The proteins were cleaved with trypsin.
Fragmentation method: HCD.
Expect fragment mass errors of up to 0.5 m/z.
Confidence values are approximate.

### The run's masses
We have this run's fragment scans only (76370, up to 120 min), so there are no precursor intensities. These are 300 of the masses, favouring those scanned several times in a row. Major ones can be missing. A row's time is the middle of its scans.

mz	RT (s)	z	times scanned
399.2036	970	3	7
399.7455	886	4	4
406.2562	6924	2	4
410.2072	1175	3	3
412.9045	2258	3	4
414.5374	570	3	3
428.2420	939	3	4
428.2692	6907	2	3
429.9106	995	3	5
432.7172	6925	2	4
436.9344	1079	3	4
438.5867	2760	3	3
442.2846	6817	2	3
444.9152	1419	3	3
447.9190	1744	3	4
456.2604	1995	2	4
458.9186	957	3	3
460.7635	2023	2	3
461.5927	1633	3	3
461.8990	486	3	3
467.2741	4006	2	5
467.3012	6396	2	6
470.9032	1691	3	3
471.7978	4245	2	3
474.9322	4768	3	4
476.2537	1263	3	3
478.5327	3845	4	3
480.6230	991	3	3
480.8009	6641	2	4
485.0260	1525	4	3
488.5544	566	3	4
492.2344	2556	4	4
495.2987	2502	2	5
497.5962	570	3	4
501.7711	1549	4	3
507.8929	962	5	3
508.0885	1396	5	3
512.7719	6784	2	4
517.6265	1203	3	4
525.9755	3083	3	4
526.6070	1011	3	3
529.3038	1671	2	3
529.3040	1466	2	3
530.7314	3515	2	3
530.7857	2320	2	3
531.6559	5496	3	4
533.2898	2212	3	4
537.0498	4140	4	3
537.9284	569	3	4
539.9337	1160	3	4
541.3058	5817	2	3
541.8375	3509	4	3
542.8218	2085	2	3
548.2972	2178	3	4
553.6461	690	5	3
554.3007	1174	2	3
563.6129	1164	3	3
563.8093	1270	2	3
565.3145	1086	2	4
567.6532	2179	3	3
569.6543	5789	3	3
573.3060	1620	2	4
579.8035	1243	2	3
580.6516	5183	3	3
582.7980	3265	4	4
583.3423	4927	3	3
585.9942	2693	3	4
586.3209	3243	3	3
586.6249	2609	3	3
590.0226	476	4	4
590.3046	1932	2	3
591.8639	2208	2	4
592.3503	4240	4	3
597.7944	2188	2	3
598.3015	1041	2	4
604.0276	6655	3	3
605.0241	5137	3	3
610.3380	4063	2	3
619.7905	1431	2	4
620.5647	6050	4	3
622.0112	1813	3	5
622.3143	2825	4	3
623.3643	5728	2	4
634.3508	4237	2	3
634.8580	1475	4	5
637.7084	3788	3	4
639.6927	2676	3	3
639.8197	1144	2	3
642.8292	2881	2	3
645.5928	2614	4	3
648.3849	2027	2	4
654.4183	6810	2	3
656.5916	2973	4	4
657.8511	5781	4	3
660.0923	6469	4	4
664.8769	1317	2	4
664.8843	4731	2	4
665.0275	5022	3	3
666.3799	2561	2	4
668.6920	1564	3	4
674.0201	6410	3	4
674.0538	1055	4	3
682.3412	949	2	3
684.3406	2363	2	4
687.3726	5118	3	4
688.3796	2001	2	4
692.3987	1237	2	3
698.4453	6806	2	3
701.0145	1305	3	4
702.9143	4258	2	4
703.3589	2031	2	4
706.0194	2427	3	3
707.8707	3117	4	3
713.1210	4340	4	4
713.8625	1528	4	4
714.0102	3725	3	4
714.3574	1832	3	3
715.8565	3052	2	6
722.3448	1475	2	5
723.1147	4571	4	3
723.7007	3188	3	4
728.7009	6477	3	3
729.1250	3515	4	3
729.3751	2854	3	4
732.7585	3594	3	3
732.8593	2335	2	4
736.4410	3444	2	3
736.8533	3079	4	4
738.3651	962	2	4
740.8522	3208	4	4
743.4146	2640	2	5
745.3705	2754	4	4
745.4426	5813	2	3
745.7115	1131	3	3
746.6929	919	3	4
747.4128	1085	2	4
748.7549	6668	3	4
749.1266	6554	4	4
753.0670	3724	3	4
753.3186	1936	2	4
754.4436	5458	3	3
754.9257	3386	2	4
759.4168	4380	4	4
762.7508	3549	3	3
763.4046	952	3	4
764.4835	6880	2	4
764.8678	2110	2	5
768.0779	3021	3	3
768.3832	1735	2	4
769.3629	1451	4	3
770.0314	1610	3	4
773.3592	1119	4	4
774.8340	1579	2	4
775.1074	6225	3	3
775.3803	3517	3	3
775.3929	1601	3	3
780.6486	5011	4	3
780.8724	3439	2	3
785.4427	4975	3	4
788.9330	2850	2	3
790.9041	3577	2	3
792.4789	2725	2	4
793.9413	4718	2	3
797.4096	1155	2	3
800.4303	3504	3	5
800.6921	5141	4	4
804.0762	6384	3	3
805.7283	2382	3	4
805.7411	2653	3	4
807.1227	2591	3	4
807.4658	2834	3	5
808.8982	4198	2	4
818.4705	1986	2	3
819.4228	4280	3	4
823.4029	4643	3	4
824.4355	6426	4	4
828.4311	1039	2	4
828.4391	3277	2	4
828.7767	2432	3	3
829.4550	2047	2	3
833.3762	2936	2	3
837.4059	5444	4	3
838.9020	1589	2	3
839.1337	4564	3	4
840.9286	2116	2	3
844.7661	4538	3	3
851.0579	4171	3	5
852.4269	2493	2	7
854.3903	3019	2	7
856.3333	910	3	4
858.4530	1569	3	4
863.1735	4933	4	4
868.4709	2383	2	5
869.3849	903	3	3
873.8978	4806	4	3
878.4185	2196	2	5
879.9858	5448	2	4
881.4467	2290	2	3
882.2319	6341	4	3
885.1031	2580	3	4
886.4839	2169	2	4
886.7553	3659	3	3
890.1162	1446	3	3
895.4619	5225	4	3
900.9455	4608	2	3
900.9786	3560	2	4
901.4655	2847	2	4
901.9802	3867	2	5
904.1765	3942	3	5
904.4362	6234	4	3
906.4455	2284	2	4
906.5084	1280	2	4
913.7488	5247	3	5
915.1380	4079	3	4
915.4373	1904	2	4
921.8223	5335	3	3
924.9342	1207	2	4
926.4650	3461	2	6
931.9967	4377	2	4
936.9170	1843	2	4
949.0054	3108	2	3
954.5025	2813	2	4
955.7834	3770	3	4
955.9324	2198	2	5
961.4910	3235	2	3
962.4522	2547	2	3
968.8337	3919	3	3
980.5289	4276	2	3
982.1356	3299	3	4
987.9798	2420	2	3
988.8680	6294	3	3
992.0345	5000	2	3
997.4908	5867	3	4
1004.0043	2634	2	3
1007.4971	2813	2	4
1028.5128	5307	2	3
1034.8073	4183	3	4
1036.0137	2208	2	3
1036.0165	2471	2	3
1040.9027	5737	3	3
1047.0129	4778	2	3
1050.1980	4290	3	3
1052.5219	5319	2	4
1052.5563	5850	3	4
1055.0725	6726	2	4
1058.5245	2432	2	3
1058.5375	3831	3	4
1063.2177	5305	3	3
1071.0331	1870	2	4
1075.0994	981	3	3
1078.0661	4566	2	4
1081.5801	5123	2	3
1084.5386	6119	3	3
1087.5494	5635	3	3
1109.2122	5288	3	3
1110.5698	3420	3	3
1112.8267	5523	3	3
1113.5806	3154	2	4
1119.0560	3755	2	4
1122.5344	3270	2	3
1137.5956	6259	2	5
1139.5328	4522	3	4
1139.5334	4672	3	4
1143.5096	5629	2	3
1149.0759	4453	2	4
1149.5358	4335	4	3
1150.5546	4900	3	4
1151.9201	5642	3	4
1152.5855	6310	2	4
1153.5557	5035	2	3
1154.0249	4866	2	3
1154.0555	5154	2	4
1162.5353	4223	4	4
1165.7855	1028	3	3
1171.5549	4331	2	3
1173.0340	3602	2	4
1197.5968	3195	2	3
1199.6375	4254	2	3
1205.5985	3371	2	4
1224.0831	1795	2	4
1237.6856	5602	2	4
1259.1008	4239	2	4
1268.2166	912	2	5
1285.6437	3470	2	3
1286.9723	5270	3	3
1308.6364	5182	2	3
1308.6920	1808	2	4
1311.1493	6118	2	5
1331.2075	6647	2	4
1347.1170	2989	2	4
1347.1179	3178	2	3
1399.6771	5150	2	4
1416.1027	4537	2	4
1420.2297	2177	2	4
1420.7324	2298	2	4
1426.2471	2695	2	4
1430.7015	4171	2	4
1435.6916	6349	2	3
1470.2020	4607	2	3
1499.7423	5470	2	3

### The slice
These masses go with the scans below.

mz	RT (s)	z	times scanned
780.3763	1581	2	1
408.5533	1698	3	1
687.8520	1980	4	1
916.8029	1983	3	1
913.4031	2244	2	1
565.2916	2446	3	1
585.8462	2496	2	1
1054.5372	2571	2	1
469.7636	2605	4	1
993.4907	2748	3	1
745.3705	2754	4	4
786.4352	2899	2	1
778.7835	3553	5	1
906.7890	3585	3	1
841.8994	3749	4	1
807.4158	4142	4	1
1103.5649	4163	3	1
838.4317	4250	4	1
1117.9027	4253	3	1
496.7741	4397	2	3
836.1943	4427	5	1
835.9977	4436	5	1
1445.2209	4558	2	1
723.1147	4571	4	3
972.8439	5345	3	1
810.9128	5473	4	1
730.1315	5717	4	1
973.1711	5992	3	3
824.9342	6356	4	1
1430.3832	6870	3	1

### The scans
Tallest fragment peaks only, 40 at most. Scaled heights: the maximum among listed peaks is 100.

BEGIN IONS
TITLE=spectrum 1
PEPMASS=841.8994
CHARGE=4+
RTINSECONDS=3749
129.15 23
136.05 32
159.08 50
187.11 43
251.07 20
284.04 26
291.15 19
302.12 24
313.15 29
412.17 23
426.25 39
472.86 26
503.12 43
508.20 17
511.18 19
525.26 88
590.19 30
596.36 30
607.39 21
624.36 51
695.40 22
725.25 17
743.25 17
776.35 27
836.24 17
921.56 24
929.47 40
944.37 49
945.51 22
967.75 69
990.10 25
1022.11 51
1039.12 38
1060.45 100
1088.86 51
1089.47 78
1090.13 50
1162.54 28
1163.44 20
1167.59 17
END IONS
Peak labels:
| m/z | ion |
|---|---|
| 291.15 | y3 |
| 503.12 | y5 |
| 590.19 | y6 |
| 776.35 | y7 |
| 944.37 | y9 |
| 472.86 | y9++ |
| 1162.54 | y11 |
| 1039.12 | y19++ |
| 1088.86 | y20++ |
| 929.47 | y25+++ |
| 967.75 | y26+++ |
| 1022.11 | y27+++ |
| 1060.45 | y28+++ |
| 1089.47 | y29+++ |
| 187.11 | b2 |
| 302.12 | b3 |
| 1167.59 | b20++ |
| 129.15 | y1-H2O |
| 284.04 | b3-H2O |
| 136.05 | immonium Y |
| 159.08 | immonium W |
| 945.51 | y9 isotope |
| 1163.44 | y11 isotope |
Peptide: VSDYDGYNQFVVHRSPQPLMSPAWSPDGSK - 0.90

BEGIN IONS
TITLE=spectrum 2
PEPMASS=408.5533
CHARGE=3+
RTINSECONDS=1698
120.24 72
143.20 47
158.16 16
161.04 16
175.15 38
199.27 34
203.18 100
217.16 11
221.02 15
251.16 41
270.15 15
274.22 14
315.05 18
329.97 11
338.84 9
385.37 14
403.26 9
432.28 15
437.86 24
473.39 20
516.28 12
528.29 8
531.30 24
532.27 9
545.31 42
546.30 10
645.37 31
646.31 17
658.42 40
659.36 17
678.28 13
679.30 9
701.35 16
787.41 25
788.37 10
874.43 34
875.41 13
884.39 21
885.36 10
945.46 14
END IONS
Peak labels:
| m/z | ion |
|---|---|
| 432.28 | y3 |
| 545.31 | y4 |
| 658.42 | y5 |
| 329.97 | y5++ |
| 787.41 | y6 |
| 874.43 | y7 |
| 437.86 | y7++ |
| 945.46 | y8 |
| 473.39 | y8++ |
| 528.29 | y4-NH3 |
| 385.37 | y6-H2O++ |
| 251.16 | a2 |
| 120.24 | immonium F |
| 546.30 | y4 isotope |
| 659.36 | y5 isotope |
| 788.37 | y6 isotope |
| 875.41 | y7 isotope |
Peptide: FMASEIIREK - 0.99

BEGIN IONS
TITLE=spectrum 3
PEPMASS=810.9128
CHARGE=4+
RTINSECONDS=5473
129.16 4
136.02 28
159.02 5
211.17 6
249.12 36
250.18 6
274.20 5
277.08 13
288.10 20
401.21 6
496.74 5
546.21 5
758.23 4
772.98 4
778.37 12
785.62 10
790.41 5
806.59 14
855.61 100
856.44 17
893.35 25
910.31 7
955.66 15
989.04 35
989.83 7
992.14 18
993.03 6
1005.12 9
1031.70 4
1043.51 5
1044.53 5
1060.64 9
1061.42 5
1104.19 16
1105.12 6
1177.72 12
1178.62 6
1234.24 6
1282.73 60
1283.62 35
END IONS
Peak labels:
| m/z | ion |
|---|---|
| 274.20 | y2 |
| 496.74 | y8++ |
| 910.31 | y15++ |
| 992.14 | y16++ |
| 1104.19 | y18++ |
| 1177.72 | y19++ |
| 785.62 | y19+++ |
| 1234.24 | y20++ |
| 1282.73 | y21++ |
| 855.61 | y21+++ |
| 893.35 | y22+++ |
| 989.04 | y25+++ |
| 1043.51 | y26+++ |
| 277.08 | b2 |
| 546.21 | b5-H2O |
| 249.12 | a2 |
| 1060.64 | y17++ or b18++ |
| 806.59 | precursor-H2O++++ |
| 136.02 | immonium Y |
Peptide: LYTGEIPLFSHYQIESQIESAFQREVR - 0.90

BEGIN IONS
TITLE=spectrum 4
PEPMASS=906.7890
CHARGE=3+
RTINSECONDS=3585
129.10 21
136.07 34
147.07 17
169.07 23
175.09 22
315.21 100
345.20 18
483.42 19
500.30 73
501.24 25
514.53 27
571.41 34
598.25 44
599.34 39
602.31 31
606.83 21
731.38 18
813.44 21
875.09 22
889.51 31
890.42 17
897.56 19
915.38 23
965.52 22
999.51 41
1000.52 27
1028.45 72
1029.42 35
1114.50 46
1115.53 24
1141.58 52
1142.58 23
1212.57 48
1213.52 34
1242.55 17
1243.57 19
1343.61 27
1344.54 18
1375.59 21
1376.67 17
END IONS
Peak labels:
| m/z | ion |
|---|---|
| 147.07 | y1 |
| 315.21 | y3 |
| 500.30 | y5 |
| 599.34 | y6 |
| 813.44 | y8 |
| 999.51 | y10 |
| 1114.50 | y11 |
| 1242.55 | y12 |
| 1343.61 | y13 |
| 731.38 | b7 |
| 915.38 | b9 |
| 1028.45 | b10 |
| 1141.58 | b11 |
| 571.41 | b11++ |
| 1212.57 | b12 |
| 606.83 | b12++ |
| 1375.59 | b13 |
| 129.10 | y1-H2O |
| 345.20 | a4 |
| 136.07 | immonium Y |
| 1000.52 | y10 isotope |
| 1029.42 | b10 isotope |
| 1115.53 | y11 isotope |
| 1142.58 | b11 isotope |
| 1213.52 | b12 isotope |
| 1344.54 | y13 isotope |
| 1376.67 | b13 isotope |
Peptide: AEGDRTTPSIIAYTQDGETLVGQPAK - 0.99

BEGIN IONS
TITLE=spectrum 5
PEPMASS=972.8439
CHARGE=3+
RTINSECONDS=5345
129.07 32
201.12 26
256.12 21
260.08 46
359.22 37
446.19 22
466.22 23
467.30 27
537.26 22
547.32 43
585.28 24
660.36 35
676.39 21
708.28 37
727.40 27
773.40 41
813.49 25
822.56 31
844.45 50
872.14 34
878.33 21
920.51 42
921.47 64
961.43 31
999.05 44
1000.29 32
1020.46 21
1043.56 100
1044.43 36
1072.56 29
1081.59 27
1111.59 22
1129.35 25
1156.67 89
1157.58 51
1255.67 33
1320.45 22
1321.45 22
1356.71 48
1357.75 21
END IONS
Peak labels:
| m/z | ion |
|---|---|
| 260.08 | y2 |
| 446.19 | y4 |
| 547.32 | y5 |
| 660.36 | y6 |
| 773.40 | y7 |
| 844.45 | y8 |
| 1043.56 | y10 |
| 1156.67 | y11 |
| 1255.67 | y12 |
| 1356.71 | y13 |
| 1072.56 | b23++ |
| 129.07 | y1-H2O |
| 1111.59 | b12-H2O |
| 822.56 | b18-H2O++ |
| 201.12 | a2 |
| 1129.35 | b24++ or b12 |
| 1320.45 | b28-H2O++ or b28-NH3++ |
| 1044.43 | y10 isotope |
| 1157.58 | y11 isotope |
| 1357.75 | y13 isotope |
Peptide: EVASKANDAAGDGTTTATVLAQAIITEGLK - 0.90

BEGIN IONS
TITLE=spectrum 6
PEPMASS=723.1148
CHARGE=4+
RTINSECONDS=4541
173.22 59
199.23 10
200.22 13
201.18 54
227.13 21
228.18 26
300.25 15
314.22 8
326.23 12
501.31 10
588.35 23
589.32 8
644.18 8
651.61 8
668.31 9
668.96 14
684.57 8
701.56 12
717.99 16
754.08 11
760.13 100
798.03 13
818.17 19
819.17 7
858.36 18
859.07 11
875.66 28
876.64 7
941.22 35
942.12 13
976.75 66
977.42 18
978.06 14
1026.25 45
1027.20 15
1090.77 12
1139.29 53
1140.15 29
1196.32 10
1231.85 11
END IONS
Peak labels:
| m/z | ion |
|---|---|
| 501.31 | y4 |
| 588.35 | y5 |
| 701.56 | y6 |
| 668.31 | y11++ |
| 818.17 | y14++ |
| 875.66 | y15++ |
| 941.22 | y16++ |
| 976.75 | y17++ |
| 651.61 | y17+++ |
| 1026.25 | y18++ |
| 1090.77 | y19++ |
| 1139.29 | y20++ |
| 760.13 | y20+++ |
| 1196.32 | y21++ |
| 798.03 | y21+++ |
| 1231.85 | y22++ |
| 201.18 | b2 |
| 300.25 | b3 |
| 173.22 | a2 |
| 589.32 | y5 isotope |
Peptide: SLVQANPEVAMDSIVHMTQHISPTQR - 0.99

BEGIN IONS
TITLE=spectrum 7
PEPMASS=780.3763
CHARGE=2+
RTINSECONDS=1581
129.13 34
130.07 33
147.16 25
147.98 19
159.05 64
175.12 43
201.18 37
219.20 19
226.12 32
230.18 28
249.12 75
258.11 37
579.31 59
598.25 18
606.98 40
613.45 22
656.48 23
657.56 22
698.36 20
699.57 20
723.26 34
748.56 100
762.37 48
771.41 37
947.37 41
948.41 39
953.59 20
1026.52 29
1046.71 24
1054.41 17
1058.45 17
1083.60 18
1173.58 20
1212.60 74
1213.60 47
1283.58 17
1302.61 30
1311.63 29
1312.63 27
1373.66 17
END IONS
Peak labels:
| m/z | ion |
|---|---|
| 249.12 | y2 |
| 947.37 | y8 |
| 1302.61 | y11 |
| 1373.66 | y12 |
| 258.11 | b2 |
| 613.45 | b5 |
| 1026.52 | b8 |
| 1083.60 | b9 |
| 1212.60 | b10 |
| 606.98 | b10++ |
| 1311.63 | b11 |
| 656.48 | b11++ |
| 230.18 | a2 |
| 771.41 | precursor-H2O++ |
| 1213.60 | b10 isotope |
| 1312.63 | b11 isotope |
Peptide: WANQIRQEGEVTE - 0.99

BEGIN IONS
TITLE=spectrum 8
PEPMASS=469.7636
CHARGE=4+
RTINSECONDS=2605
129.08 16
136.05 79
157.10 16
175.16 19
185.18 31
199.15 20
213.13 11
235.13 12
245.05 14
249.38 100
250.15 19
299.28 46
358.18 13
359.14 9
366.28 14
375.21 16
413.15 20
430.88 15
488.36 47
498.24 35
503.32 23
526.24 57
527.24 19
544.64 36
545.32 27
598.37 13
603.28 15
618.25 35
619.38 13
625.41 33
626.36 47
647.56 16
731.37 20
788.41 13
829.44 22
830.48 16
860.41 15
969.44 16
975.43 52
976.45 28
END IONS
Peak labels:
| m/z | ion |
|---|---|
| 175.16 | y1 |
| 375.21 | y3 |
| 503.32 | y4 |
| 618.25 | y5 |
| 731.37 | y6 |
| 366.28 | y6++ |
| 860.41 | y7 |
| 430.88 | y7++ |
| 975.43 | y8 |
| 488.36 | y8++ |
| 544.64 | y9++ |
| 626.36 | y10++ |
| 413.15 | b4 |
| 526.24 | b5 |
| 625.41 | b6 |
| 788.41 | b7 |
| 157.10 | y1-H2O |
| 245.05 | y2-NH3 |
| 358.18 | y3-NH3 |
| 498.24 | a5 |
| 136.05 | immonium Y |
| 527.24 | b5 isotope |
| 619.38 | y5 isotope |
| 976.45 | y8 isotope |
Peptide: AQRGIVYIDEIDKISR - 0.99

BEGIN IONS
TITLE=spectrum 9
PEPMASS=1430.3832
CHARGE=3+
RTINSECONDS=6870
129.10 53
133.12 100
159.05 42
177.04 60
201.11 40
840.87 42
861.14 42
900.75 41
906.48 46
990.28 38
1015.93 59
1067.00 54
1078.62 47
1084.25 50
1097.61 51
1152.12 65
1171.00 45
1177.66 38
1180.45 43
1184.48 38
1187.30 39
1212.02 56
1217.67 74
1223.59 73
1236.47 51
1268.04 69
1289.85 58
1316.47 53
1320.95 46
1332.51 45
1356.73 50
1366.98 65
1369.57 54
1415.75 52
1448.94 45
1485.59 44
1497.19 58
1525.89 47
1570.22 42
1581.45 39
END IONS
Peak labels: no assignments
Peptide: unassigned

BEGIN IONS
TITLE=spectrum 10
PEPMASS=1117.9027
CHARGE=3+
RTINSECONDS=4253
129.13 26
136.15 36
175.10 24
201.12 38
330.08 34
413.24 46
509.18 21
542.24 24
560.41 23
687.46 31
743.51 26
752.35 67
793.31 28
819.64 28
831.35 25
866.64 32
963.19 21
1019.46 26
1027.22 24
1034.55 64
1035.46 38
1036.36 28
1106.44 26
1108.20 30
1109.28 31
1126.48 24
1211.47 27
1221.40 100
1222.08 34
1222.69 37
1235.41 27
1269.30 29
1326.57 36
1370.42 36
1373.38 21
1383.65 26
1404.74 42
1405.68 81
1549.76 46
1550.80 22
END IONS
Peak labels:
| m/z | ion |
|---|---|
| 413.24 | y3 |
| 752.35 | y6 |
| 1034.55 | y9 |
| 819.64 | y14++ |
| 1221.40 | y20++ |
| 1326.57 | y22++ |
| 1370.42 | y23++ |
| 1405.68 | y24++ |
| 201.12 | b2 |
| 330.08 | b3 |
| 542.24 | b5 |
| 1211.47 | b11 |
| 129.13 | y1-H2O |
| 509.18 | y4-NH3 |
| 1404.74 | b25-H2O++ |
| 1235.41 | y11 or b22-NH3++ |
| 136.15 | immonium Y |
| 1035.46 | y9 isotope |
Peptide: AEEIVASNPEK(+43.01)YLLLQQFSNPANPEIHEK - 0.85; anything else - 0.15

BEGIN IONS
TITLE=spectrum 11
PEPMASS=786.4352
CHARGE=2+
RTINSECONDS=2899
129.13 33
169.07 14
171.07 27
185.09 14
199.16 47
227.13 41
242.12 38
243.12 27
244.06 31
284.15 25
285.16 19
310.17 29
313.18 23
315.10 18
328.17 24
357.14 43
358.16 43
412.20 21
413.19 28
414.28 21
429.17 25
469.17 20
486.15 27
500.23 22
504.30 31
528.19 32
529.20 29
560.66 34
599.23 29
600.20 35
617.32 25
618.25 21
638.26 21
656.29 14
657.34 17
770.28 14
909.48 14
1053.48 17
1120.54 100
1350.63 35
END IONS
Peak labels:
| m/z | ion |
|---|---|
| 469.17 | y4 |
| 600.20 | y5 |
| 657.34 | y6 |
| 770.28 | y7 |
| 1053.48 | y10 |
| 129.13 | y1-H2O |
| 227.13 | b2-NH3 or y2-NH3 |
| 244.06 | y2 or b2 |
Peptide: ENM(+15.99)KAVLIGMKPPK - 0.75; ENMKAVLIGM(+15.99)KPPK - 0.15

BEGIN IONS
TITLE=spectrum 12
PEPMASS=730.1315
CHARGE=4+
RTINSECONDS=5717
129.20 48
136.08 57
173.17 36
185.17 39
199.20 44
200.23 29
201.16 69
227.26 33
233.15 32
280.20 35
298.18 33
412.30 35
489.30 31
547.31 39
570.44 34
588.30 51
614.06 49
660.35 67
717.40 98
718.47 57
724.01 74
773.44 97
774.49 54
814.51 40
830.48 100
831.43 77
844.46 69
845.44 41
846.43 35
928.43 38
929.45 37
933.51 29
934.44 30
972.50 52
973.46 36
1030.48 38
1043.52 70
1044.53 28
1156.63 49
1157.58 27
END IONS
Peak labels:
| m/z | ion |
|---|---|
| 547.31 | y5 |
| 660.35 | y6 |
| 773.44 | y7 |
| 844.46 | y8 |
| 972.50 | y9 |
| 1043.52 | y10 |
| 1156.63 | y11 |
| 201.16 | a2 |
| 774.49 | y7 isotope |
| 845.44 | y8 isotope |
| 1044.53 | y10 isotope |
| 1157.58 | y11 isotope |
Peptide: EVASKAN(+0.98)DAAGDGTTTATVLAQAIITEGLK - 0.40; EVASKANDAAGDGTTTATVLAQ(+0.98)AIITEGLK - 0.25; EVASKANDAAGDGTTTATVLAQAIITEGLK picked at isotope +1 - 0.05; anything else - 0.30

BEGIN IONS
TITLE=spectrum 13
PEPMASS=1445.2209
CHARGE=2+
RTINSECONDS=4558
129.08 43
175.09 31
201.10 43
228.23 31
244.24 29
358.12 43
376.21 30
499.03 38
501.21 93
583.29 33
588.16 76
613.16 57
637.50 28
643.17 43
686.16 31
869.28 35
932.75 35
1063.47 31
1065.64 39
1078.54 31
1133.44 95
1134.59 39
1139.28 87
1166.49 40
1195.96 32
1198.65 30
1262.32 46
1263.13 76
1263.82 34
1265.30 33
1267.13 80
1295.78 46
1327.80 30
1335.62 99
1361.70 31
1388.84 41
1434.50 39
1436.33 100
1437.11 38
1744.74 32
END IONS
Same neutral mass as scan 6, in a different charge state and at about the same time. Shared peaks include that scan's b2, y4, y5, y20++ and y21++.
Peak labels:
| m/z | ion |
|---|---|
| 175.09 | y1 |
| 501.21 | y4 |
| 588.16 | y5 |
| 1198.65 | y10 |
| 1335.62 | y11 |
| 1434.50 | y12 |
| 1139.28 | y20++ |
| 1195.96 | y21++ |
| 1295.78 | y23++ |
| 201.10 | b2 |
| 499.03 | b5 |
| 613.16 | b6 |
| 1436.33 | precursor-H2O++ |
Peptide: SLVQANPEVAMDSIVHMTQHISPTQR - 0.90

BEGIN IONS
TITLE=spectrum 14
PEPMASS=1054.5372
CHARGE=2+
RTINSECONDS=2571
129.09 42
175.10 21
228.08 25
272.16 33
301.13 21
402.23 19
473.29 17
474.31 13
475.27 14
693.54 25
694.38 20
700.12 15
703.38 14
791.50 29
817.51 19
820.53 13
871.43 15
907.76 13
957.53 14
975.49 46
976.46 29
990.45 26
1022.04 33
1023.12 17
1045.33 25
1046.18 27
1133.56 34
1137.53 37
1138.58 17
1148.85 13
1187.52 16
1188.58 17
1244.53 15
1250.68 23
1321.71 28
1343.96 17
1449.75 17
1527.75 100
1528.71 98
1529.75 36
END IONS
Peak labels:
| m/z | ion |
|---|---|
| 175.10 | y1 |
| 402.23 | y3 |
| 820.53 | y7 |
| 1137.53 | y10 |
| 1250.68 | y11 |
| 1321.71 | y12 |
| 1449.75 | y13 |
| 975.49 | y18++ |
| 272.16 | y2-NH3 |
| 473.29 | y4 or b5 |
| 1045.33 | precursor-H2O++ |
| 1138.58 | y10 isotope |
Peptide: SAKEGGEQAISTEAYIALNR - 0.90

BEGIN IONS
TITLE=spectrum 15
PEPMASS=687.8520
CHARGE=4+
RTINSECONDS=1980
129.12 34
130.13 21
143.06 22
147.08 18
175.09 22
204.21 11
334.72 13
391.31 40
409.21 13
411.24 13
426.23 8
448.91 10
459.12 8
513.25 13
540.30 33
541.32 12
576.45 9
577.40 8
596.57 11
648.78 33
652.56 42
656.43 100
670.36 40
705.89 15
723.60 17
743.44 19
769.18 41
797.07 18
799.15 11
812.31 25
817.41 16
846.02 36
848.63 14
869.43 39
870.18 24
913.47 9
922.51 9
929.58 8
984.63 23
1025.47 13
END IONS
Peak labels:
| m/z | ion |
|---|---|
| 175.09 | y1 |
| 411.24 | y3 |
| 540.30 | y4 |
| 391.31 | y6++ |
| 448.91 | y7++ |
| 1025.47 | y8 |
| 670.36 | y11++ |
| 723.60 | y18+++ |
| 812.31 | y20+++ |
| 846.02 | y21+++ |
| 869.43 | y22+++ |
| 143.06 | b2 |
| 705.89 | b13++ |
| 984.63 | b18++ |
| 426.23 | b5-H2O |
| 797.07 | b15-H2O++ |
| 334.72 | b7++ or y5++ |
| 513.25 | y8++ or y13-H2O+++ |
| 769.18 | y19+++ or y13-H2O++ |
Peptide: AAATEHSQRELDTVTLEDIKEHVR - 0.99

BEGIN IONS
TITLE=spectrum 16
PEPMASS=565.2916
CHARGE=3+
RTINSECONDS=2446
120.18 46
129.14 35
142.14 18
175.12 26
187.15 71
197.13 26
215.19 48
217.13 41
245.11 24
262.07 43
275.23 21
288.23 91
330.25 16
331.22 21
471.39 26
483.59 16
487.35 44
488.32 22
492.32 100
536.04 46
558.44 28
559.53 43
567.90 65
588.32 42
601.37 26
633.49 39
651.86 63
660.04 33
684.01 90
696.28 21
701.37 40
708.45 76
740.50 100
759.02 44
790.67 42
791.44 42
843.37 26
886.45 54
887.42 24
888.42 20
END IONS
Peak labels:
| m/z | ion |
|---|---|
| 175.12 | y1 |
| 331.22 | y2 |
| 633.49 | y10++ |
| 684.01 | y11++ |
| 740.50 | y12++ |
| 215.19 | b2 |
| 197.13 | b2-H2O |
| 558.44 | b5-H2O |
| 187.15 | a2 |
| 559.53 | precursor-H2O+++ |
Peptide: LTLTM(+15.99)PETMSIERR - 0.70; LTLTMPETM(+15.99)SIERR - 0.25

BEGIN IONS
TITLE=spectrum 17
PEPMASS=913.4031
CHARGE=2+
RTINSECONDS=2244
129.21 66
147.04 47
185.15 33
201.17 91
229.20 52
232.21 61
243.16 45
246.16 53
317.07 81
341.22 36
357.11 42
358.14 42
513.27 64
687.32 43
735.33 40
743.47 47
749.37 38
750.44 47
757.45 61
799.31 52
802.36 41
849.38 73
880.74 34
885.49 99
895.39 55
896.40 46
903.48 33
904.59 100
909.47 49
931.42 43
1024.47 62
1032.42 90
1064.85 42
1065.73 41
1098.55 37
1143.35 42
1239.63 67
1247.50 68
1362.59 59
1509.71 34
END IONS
Peak labels:
| m/z | ion |
|---|---|
| 232.21 | y2 |
| 513.27 | y5 |
| 687.32 | y7 |
| 802.36 | y8 |
| 931.42 | y9 |
| 1032.42 | y10 |
| 1247.50 | y12 |
| 1362.59 | y13 |
| 1509.71 | y14 |
| 246.16 | b2 |
| 317.07 | b3 |
| 895.39 | b8 |
| 1024.47 | b9 |
| 904.59 | precursor-H2O++ |
Peptide: MNAFDSQTEDSSPAIGR - 0.99

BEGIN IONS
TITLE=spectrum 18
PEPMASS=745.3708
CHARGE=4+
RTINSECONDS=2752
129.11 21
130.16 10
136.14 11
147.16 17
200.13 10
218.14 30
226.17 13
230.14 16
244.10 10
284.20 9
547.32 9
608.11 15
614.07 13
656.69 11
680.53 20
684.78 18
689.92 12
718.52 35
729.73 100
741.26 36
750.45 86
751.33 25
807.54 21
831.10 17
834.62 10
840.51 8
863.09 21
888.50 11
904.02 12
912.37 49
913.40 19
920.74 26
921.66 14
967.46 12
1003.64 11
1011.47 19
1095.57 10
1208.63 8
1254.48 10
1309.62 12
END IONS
Peak labels:
| m/z | ion |
|---|---|
| 147.16 | y1 |
| 218.14 | y2 |
| 547.32 | y5 |
| 912.37 | y8 |
| 1254.48 | y11 |
| 684.78 | b11++ |
| 750.45 | b12++ |
| 863.09 | b14++ |
| 920.74 | b15++ |
| 614.07 | b15+++ |
| 656.69 | b16+++ |
| 689.92 | b17+++ |
| 129.11 | y1-H2O |
| 200.13 | y2-H2O |
| 840.51 | b7-H2O or b21+++ |
| 1011.47 | y9 or y17++ |
| 136.14 | immonium Y |
| 913.40 | y8 isotope |
Peptide: MFLRGRPVTM(+15.99)YMPKDQVDSYSLEAK - 0.55; M(+15.99)FLRGRPVTMYMPKDQVDSYSLEAK - 0.30; anything else - 0.15

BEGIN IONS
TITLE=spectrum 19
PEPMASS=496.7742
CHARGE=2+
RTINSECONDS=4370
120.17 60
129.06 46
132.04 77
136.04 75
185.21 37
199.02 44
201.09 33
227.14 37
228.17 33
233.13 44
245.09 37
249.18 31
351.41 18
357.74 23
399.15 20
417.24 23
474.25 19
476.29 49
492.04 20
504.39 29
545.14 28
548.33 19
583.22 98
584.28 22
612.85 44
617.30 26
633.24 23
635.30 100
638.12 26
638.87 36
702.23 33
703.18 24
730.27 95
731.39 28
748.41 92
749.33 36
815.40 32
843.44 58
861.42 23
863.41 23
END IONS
Peak labels:
| m/z | ion |
|---|---|
| 132.04 | y1 |
| 245.09 | y2 |
| 548.33 | y4 |
| 635.30 | y5 |
| 748.41 | y6 |
| 863.41 | y7 |
| 861.42 | b7 |
| 227.14 | y2-H2O |
| 617.30 | y5-H2O |
| 583.22 | b5-H2O |
| 730.27 | b6-H2O |
| 120.17 | immonium F |
| 584.28 | b5-H2O isotope |
| 749.33 | y6 isotope |
Peptide: EDLSRFIL - 0.99

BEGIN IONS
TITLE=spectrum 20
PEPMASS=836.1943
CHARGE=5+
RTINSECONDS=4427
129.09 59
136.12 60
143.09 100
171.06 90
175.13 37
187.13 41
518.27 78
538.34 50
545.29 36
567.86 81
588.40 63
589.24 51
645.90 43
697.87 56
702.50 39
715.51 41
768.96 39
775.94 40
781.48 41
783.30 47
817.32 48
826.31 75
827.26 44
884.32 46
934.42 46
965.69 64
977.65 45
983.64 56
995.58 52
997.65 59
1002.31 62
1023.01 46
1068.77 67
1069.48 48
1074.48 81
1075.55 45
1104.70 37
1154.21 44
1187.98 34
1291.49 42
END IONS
Peak labels:
| m/z | ion |
|---|---|
| 175.13 | y1 |
| 783.30 | y7 |
| 977.65 | y9 |
| 1074.48 | y10 |
| 588.40 | y11++ |
| 645.90 | y12++ |
| 702.50 | y13++ |
| 171.06 | b2 |
| 1291.49 | b38+++ |
| 143.09 | a2 |
| 136.12 | immonium Y |
| 1075.55 | y10 isotope |
Peptide: VASGEAGGITQHIGAYHVETDN(+0.98)GM(+15.99)ITFLDTPGHAAFTSMR - 0.50; anything else - 0.50

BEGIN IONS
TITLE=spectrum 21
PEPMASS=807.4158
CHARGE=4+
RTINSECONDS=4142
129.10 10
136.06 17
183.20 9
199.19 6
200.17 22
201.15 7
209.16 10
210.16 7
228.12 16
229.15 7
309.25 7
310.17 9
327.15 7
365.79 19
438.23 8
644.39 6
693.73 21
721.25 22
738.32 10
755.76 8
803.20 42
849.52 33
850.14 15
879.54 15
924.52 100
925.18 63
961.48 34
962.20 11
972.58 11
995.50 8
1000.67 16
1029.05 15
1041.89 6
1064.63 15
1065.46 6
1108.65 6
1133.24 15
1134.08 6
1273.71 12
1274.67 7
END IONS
Peak labels:
| m/z | ion |
|---|---|
| 365.79 | y6++ |
| 879.54 | y16++ |
| 972.58 | y18++ |
| 1029.05 | y19++ |
| 1133.24 | y21++ |
| 755.76 | y21+++ |
| 1273.71 | y24++ |
| 924.52 | y27+++ |
| 1000.67 | y29+++ |
| 228.12 | b2 |
| 327.15 | b3 |
| 849.52 | b9 |
| 961.48 | y28-H2O+++ |
| 309.25 | b3-H2O |
| 310.17 | b3-NH3 |
| 438.23 | b4-H2O |
| 200.17 | a2 |
| 803.20 | precursor-H2O++++ |
Peptide: QVVEPGAPALHAIADHFGANMIAADGTLQRR - 0.90

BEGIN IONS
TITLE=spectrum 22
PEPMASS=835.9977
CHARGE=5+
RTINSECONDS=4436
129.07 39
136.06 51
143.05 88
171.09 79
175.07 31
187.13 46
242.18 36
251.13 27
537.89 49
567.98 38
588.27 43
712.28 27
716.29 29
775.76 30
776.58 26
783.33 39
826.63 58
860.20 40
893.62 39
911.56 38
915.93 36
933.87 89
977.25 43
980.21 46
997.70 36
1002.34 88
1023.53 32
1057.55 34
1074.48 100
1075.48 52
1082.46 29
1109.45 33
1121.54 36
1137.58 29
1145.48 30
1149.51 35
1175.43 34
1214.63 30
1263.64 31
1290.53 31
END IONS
Peak labels:
| m/z | ion |
|---|---|
| 175.07 | y1 |
| 712.28 | y6 |
| 783.33 | y7 |
| 977.25 | y9 |
| 1074.48 | y10 |
| 537.89 | y10++ |
| 1175.43 | y11 |
| 588.27 | y11++ |
| 1290.53 | y12 |
| 826.63 | y15++ |
| 1214.63 | y22++ |
| 1023.53 | y28+++ |
| 1145.48 | y31+++ |
| 171.09 | b2 |
| 143.05 | a2 |
| 136.06 | immonium Y |
| 1075.48 | y10 isotope |
Peptide: VASGEAGGITQHIGAYHVETDNGM(+15.99)ITFLDTPGHAAFTSMR - 0.90

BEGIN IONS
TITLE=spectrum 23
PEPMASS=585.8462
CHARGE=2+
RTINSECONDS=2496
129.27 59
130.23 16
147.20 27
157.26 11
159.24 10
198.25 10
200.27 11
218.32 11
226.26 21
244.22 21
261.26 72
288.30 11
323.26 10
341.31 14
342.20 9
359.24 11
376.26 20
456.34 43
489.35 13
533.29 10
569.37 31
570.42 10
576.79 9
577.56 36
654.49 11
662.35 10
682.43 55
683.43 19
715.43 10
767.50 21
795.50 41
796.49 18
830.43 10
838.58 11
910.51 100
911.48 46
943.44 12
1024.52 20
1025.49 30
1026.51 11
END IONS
Peak labels:
| m/z | ion |
|---|---|
| 147.20 | y1 |
| 261.26 | y2 |
| 376.26 | y3 |
| 489.35 | y4 |
| 715.43 | y6 |
| 830.43 | y7 |
| 341.31 | b3 |
| 456.34 | b4 |
| 569.37 | b5 |
| 682.43 | b6 |
| 795.50 | b7 |
| 910.51 | b8 |
| 1024.52 | b9 |
| 244.22 | y2-NH3 |
| 359.24 | y3-NH3 |
| 323.26 | b3-H2O |
| 129.27 | a1 |
| 654.49 | a6 |
| 576.79 | precursor-H2O++ |
| 570.42 | b5 isotope |
| 683.43 | b6 isotope |
| 796.49 | b7 isotope |
| 911.48 | b8 isotope |
Peptide: RLADLLLDNK - 0.99

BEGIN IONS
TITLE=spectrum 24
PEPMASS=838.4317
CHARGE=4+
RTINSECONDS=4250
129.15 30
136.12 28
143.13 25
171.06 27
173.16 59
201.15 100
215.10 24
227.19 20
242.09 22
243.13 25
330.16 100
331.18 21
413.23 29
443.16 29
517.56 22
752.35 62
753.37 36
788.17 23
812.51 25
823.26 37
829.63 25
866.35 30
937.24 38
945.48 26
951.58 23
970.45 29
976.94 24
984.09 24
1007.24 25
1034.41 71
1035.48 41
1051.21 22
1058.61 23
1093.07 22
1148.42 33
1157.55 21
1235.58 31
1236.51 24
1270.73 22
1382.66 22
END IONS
Peak labels: no assignments
Peptide: unidentified

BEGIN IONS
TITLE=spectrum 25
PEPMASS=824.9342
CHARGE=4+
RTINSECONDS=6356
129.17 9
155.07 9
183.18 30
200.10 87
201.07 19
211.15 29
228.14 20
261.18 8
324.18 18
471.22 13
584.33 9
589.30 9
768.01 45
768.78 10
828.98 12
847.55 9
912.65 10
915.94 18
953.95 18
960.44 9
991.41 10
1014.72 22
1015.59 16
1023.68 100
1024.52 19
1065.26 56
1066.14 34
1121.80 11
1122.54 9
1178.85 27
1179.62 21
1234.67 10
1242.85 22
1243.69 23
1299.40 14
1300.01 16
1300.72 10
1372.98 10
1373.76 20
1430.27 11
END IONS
Peak labels:
| m/z | ion |
|---|---|
| 589.30 | y6 |
| 1122.54 | y21++ |
| 1243.69 | y23++ |
| 1300.01 | y24++ |
| 1373.76 | y25++ |
| 1430.27 | y26++ |
| 953.95 | y26+++ |
| 228.14 | b2 |
| 1023.68 | b18++ |
| 129.17 | y1-H2O |
| 211.15 | b2-NH3 |
| 1014.72 | b18-H2O++ |
| 200.10 | a2 or y2-H2O |
| 1234.67 | y12-NH3 or y23-H2O++ |
Peptide: NIPLLFLQNITGFM(+15.99)VGRDYEAEGIAKDGAK - 0.90

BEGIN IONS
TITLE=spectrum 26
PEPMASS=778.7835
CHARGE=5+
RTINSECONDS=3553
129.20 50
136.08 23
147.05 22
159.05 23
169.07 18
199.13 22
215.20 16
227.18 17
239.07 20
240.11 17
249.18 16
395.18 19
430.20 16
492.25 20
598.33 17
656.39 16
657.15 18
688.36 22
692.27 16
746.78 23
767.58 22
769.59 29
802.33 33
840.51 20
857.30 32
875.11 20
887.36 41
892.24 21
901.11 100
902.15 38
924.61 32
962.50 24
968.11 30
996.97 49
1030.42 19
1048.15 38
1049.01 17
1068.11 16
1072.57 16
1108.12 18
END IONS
Peak labels:
| m/z | ion |
|---|---|
| 147.05 | y1 |
| 968.11 | y25+++ |
| 996.97 | y26+++ |
| 1068.11 | y28+++ |
| 395.18 | b3 |
| 492.25 | b4 |
| 688.36 | b6 |
| 802.33 | b7 |
| 129.20 | y1-H2O |
| 239.07 | a2 |
| 887.36 | y23+++ or b23+++ |
Peptide: HEQPPVNVSELETMHRLVTAENFDENAVRAQAEK picked at isotope +1 - 0.50; HEQPPVNVSELETMHRLVTAEN(+0.98)FDENAVRAQAEK - 0.20; HEQPPVNVSELETMHRLVTAENFDEN(+0.98)AVRAQAEK - 0.15; anything else - 0.15

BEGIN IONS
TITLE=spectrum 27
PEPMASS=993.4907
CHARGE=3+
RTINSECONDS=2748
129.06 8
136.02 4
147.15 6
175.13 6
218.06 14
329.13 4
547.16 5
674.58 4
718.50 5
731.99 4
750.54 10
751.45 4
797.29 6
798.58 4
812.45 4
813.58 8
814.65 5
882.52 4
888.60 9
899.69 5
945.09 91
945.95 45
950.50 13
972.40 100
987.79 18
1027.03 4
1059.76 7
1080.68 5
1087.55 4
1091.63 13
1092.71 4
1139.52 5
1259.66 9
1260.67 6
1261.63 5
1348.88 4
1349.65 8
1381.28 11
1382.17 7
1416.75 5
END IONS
Peak labels:
| m/z | ion |
|---|---|
| 147.15 | y1 |
| 218.06 | y2 |
| 547.16 | y5 |
| 797.29 | y7 |
| 1139.52 | y10 |
| 813.58 | y14++ |
| 750.54 | b12++ |
| 1091.63 | b18++ |
| 1381.28 | b23++ |
| 1416.75 | b24++ |
| 945.09 | b24+++ |
| 129.06 | y1-H2O |
| 329.13 | y3-H2O |
| 987.79 | precursor-H2O+++ |
| 136.02 | immonium Y |
Peptide: MFLRGRPVTMYM(+15.99)PKDQVDSYSLEAK - 0.35; MFLRGRPVTM(+15.99)YMPKDQVDSYSLEAK - 0.30; M(+15.99)FLRGRPVTMYMPKDQVDSYSLEAK - 0.20

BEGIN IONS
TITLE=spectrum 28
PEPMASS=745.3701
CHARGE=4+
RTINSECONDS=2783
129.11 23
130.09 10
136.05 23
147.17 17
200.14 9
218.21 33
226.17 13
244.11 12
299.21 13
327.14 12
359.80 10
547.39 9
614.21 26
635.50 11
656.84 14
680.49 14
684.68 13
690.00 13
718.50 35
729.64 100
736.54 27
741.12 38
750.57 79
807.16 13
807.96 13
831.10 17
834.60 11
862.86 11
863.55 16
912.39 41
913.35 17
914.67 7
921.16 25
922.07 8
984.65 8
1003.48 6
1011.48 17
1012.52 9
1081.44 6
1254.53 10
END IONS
Peak labels:
| m/z | ion |
|---|---|
| 147.17 | y1 |
| 218.21 | y2 |
| 547.39 | y5 |
| 912.39 | y8 |
| 1254.53 | y11 |
| 750.57 | b12++ |
| 862.86 | b14++ |
| 614.21 | b15+++ |
| 984.65 | b16++ |
| 656.84 | b16+++ |
| 690.00 | b17+++ |
| 129.11 | y1-H2O |
| 200.14 | y2-H2O |
| 1011.48 | y9 or y17++ |
| 136.05 | immonium Y |
| 913.35 | y8 isotope |
Peptide: MFLRGRPVTM(+15.99)YMPKDQVDSYSLEAK - 0.45; M(+15.99)FLRGRPVTMYMPKDQVDSYSLEAK - 0.40; anything else - 0.15

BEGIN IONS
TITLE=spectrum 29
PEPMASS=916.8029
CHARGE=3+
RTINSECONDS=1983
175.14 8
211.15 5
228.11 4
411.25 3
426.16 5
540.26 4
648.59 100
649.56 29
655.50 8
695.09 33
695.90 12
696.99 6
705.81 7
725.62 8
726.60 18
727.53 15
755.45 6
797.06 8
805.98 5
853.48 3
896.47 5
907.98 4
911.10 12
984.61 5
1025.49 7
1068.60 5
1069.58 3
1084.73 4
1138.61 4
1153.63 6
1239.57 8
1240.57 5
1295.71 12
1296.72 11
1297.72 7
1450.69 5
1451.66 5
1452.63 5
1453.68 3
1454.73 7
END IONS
Same neutral mass as scan 15, in a different charge state and at about the same time. Recurring here: that scan's b13++, b18++, y1, y3, y4 and y8.
Peak labels:
| m/z | ion |
|---|---|
| 175.14 | y1 |
| 411.25 | y3 |
| 540.26 | y4 |
| 896.47 | y7 |
| 1025.49 | y8 |
| 1138.61 | y9 |
| 1239.57 | y10 |
| 1084.73 | y18++ |
| 655.50 | b12++ |
| 705.81 | b13++ |
| 755.45 | b14++ |
| 805.98 | b15++ |
| 984.61 | b18++ |
| 426.16 | b5-H2O |
| 797.06 | b15-H2O++ |
| 853.48 | b16-H2O++ |
| 911.10 | precursor-H2O+++ |
| 1240.57 | y10 isotope |
Peptide: AAATEHSQRELDTVTLEDIKEHVR - 0.90

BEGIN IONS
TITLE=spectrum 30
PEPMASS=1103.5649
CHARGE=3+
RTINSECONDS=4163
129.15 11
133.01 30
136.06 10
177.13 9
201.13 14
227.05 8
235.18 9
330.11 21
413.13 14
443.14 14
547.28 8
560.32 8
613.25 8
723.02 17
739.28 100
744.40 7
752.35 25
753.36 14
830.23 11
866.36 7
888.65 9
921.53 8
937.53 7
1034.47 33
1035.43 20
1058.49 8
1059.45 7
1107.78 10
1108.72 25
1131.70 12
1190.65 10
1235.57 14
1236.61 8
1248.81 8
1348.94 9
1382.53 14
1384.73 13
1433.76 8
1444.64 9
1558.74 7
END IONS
Against scan 10, this peptide measures about 43.01 Da lighter. Shared peaks include that scan's b2, b3, y3, y6 and y9. Moved by the same mass, divided by the ion's charge: that scan's y23++ to 1348.94.
Peak labels:
| m/z | ion |
|---|---|
| 413.13 | y3 |
| 752.35 | y6 |
| 866.36 | y7 |
| 937.53 | y8 |
| 1034.47 | y9 |
| 1235.57 | y11 |
| 1382.53 | y12 |
| 547.28 | y14+++ |
| 1348.94 | y23++ |
| 1433.76 | y25++ |
| 201.13 | b2 |
| 330.11 | b3 |
| 443.14 | b4 |
| 613.25 | b6 |
| 1444.64 | b13 |
| 723.02 | b13++ |
| 129.15 | y1-H2O |
| 1190.65 | y20-H2O++ |
| 136.06 | immonium Y |
| 753.36 | y6 isotope |
| 1035.43 | y9 isotope |
| 1236.61 | y11 isotope |
Peptide: AEEIVASNPEKYLLLQQFSNPANPEIHEK - 0.90

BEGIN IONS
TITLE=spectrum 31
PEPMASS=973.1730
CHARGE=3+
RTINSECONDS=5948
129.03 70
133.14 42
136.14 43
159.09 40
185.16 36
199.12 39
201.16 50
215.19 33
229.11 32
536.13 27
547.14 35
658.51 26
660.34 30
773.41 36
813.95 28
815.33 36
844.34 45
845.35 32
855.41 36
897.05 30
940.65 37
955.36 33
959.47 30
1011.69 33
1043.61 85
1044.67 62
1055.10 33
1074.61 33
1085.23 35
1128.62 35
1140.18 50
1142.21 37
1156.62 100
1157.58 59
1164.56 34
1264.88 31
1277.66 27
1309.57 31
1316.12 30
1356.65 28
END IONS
Peak labels:
| m/z | ion |
|---|---|
| 159.09 | y3++ |
| 547.14 | y5 |
| 660.34 | y6 |
| 773.41 | y7 |
| 844.34 | y8 |
| 1043.61 | y10 |
| 1156.62 | y11 |
| 1356.65 | y13 |
| 815.33 | y16++ |
| 1309.57 | y27++ |
| 229.11 | b2 |
| 129.03 | y1-H2O |
| 201.16 | a2 |
| 1044.67 | y10 isotope |
| 1157.58 | y11 isotope |
Peptide: EVASKAN(+0.98)DAAGDGTTTATVLAQAIITEGLK - 0.35; EVASKANDAAGDGTTTATVLAQAIITEGLK picked at isotope +1 - 0.25; EVASKANDAAGDGTTTATVLAQ(+0.98)AIITEGLK - 0.15; anything else - 0.25

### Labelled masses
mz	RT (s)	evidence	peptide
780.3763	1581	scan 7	WANQIRQEGEVTE
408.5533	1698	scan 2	FMASEIIREK
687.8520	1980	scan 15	AAATEHSQRELDTVTLEDIKEHVR
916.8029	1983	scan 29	AAATEHSQRELDTVTLEDIKEHVR
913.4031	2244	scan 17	MNAFDSQTEDSSPAIGR
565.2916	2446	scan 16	LTLTM(+15.99)PETMSIERR (site uncertain)
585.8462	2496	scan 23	RLADLLLDNK
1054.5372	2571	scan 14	SAKEGGEQAISTEAYIALNR
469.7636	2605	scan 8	AQRGIVYIDEIDKISR
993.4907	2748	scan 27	MFLRGRPVTMYM(+15.99)PKDQVDSYSLEAK (site uncertain)
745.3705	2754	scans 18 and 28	MFLRGRPVTM(+15.99)YMPKDQVDSYSLEAK (site uncertain)
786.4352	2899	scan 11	ENM(+15.99)KAVLIGMKPPK (site uncertain)
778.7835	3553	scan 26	HEQPPVNVSELETMHRLVTAENFDENAVRAQAEK picked at isotope +1 (modification uncertain)
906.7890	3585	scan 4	AEGDRTTPSIIAYTQDGETLVGQPAK
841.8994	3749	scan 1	VSDYDGYNQFVVHRSPQPLMSPAWSPDGSK
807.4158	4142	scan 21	QVVEPGAPALHAIADHFGANMIAADGTLQRR
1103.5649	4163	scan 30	AEEIVASNPEKYLLLQQFSNPANPEIHEK
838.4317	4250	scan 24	unknown
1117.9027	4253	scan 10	AEEIVASNPEK(+43.01)YLLLQQFSNPANPEIHEK
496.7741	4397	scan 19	EDLSRFIL
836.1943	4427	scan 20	VASGEAGGITQHIGAYHVETDN(+0.98)GM(+15.99)ITFLDTPGHAAFTSMR (uncertain)
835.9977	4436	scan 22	VASGEAGGITQHIGAYHVETDNGM(+15.99)ITFLDTPGHAAFTSMR
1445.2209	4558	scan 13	SLVQANPEVAMDSIVHMTQHISPTQR
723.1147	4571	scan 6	SLVQANPEVAMDSIVHMTQHISPTQR
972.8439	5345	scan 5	EVASKANDAAGDGTTTATVLAQAIITEGLK
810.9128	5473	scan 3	LYTGEIPLFSHYQIESQIESAFQREVR
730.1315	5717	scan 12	EVASKAN(+0.98)DAAGDGTTTATVLAQAIITEGLK (only a guess)
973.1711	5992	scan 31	EVASKAN(+0.98)DAAGDGTTTATVLAQAIITEGLK (only a guess)
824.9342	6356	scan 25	NIPLLFLQNITGFM(+15.99)VGRDYEAEGIAKDGAK
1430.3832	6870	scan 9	unknown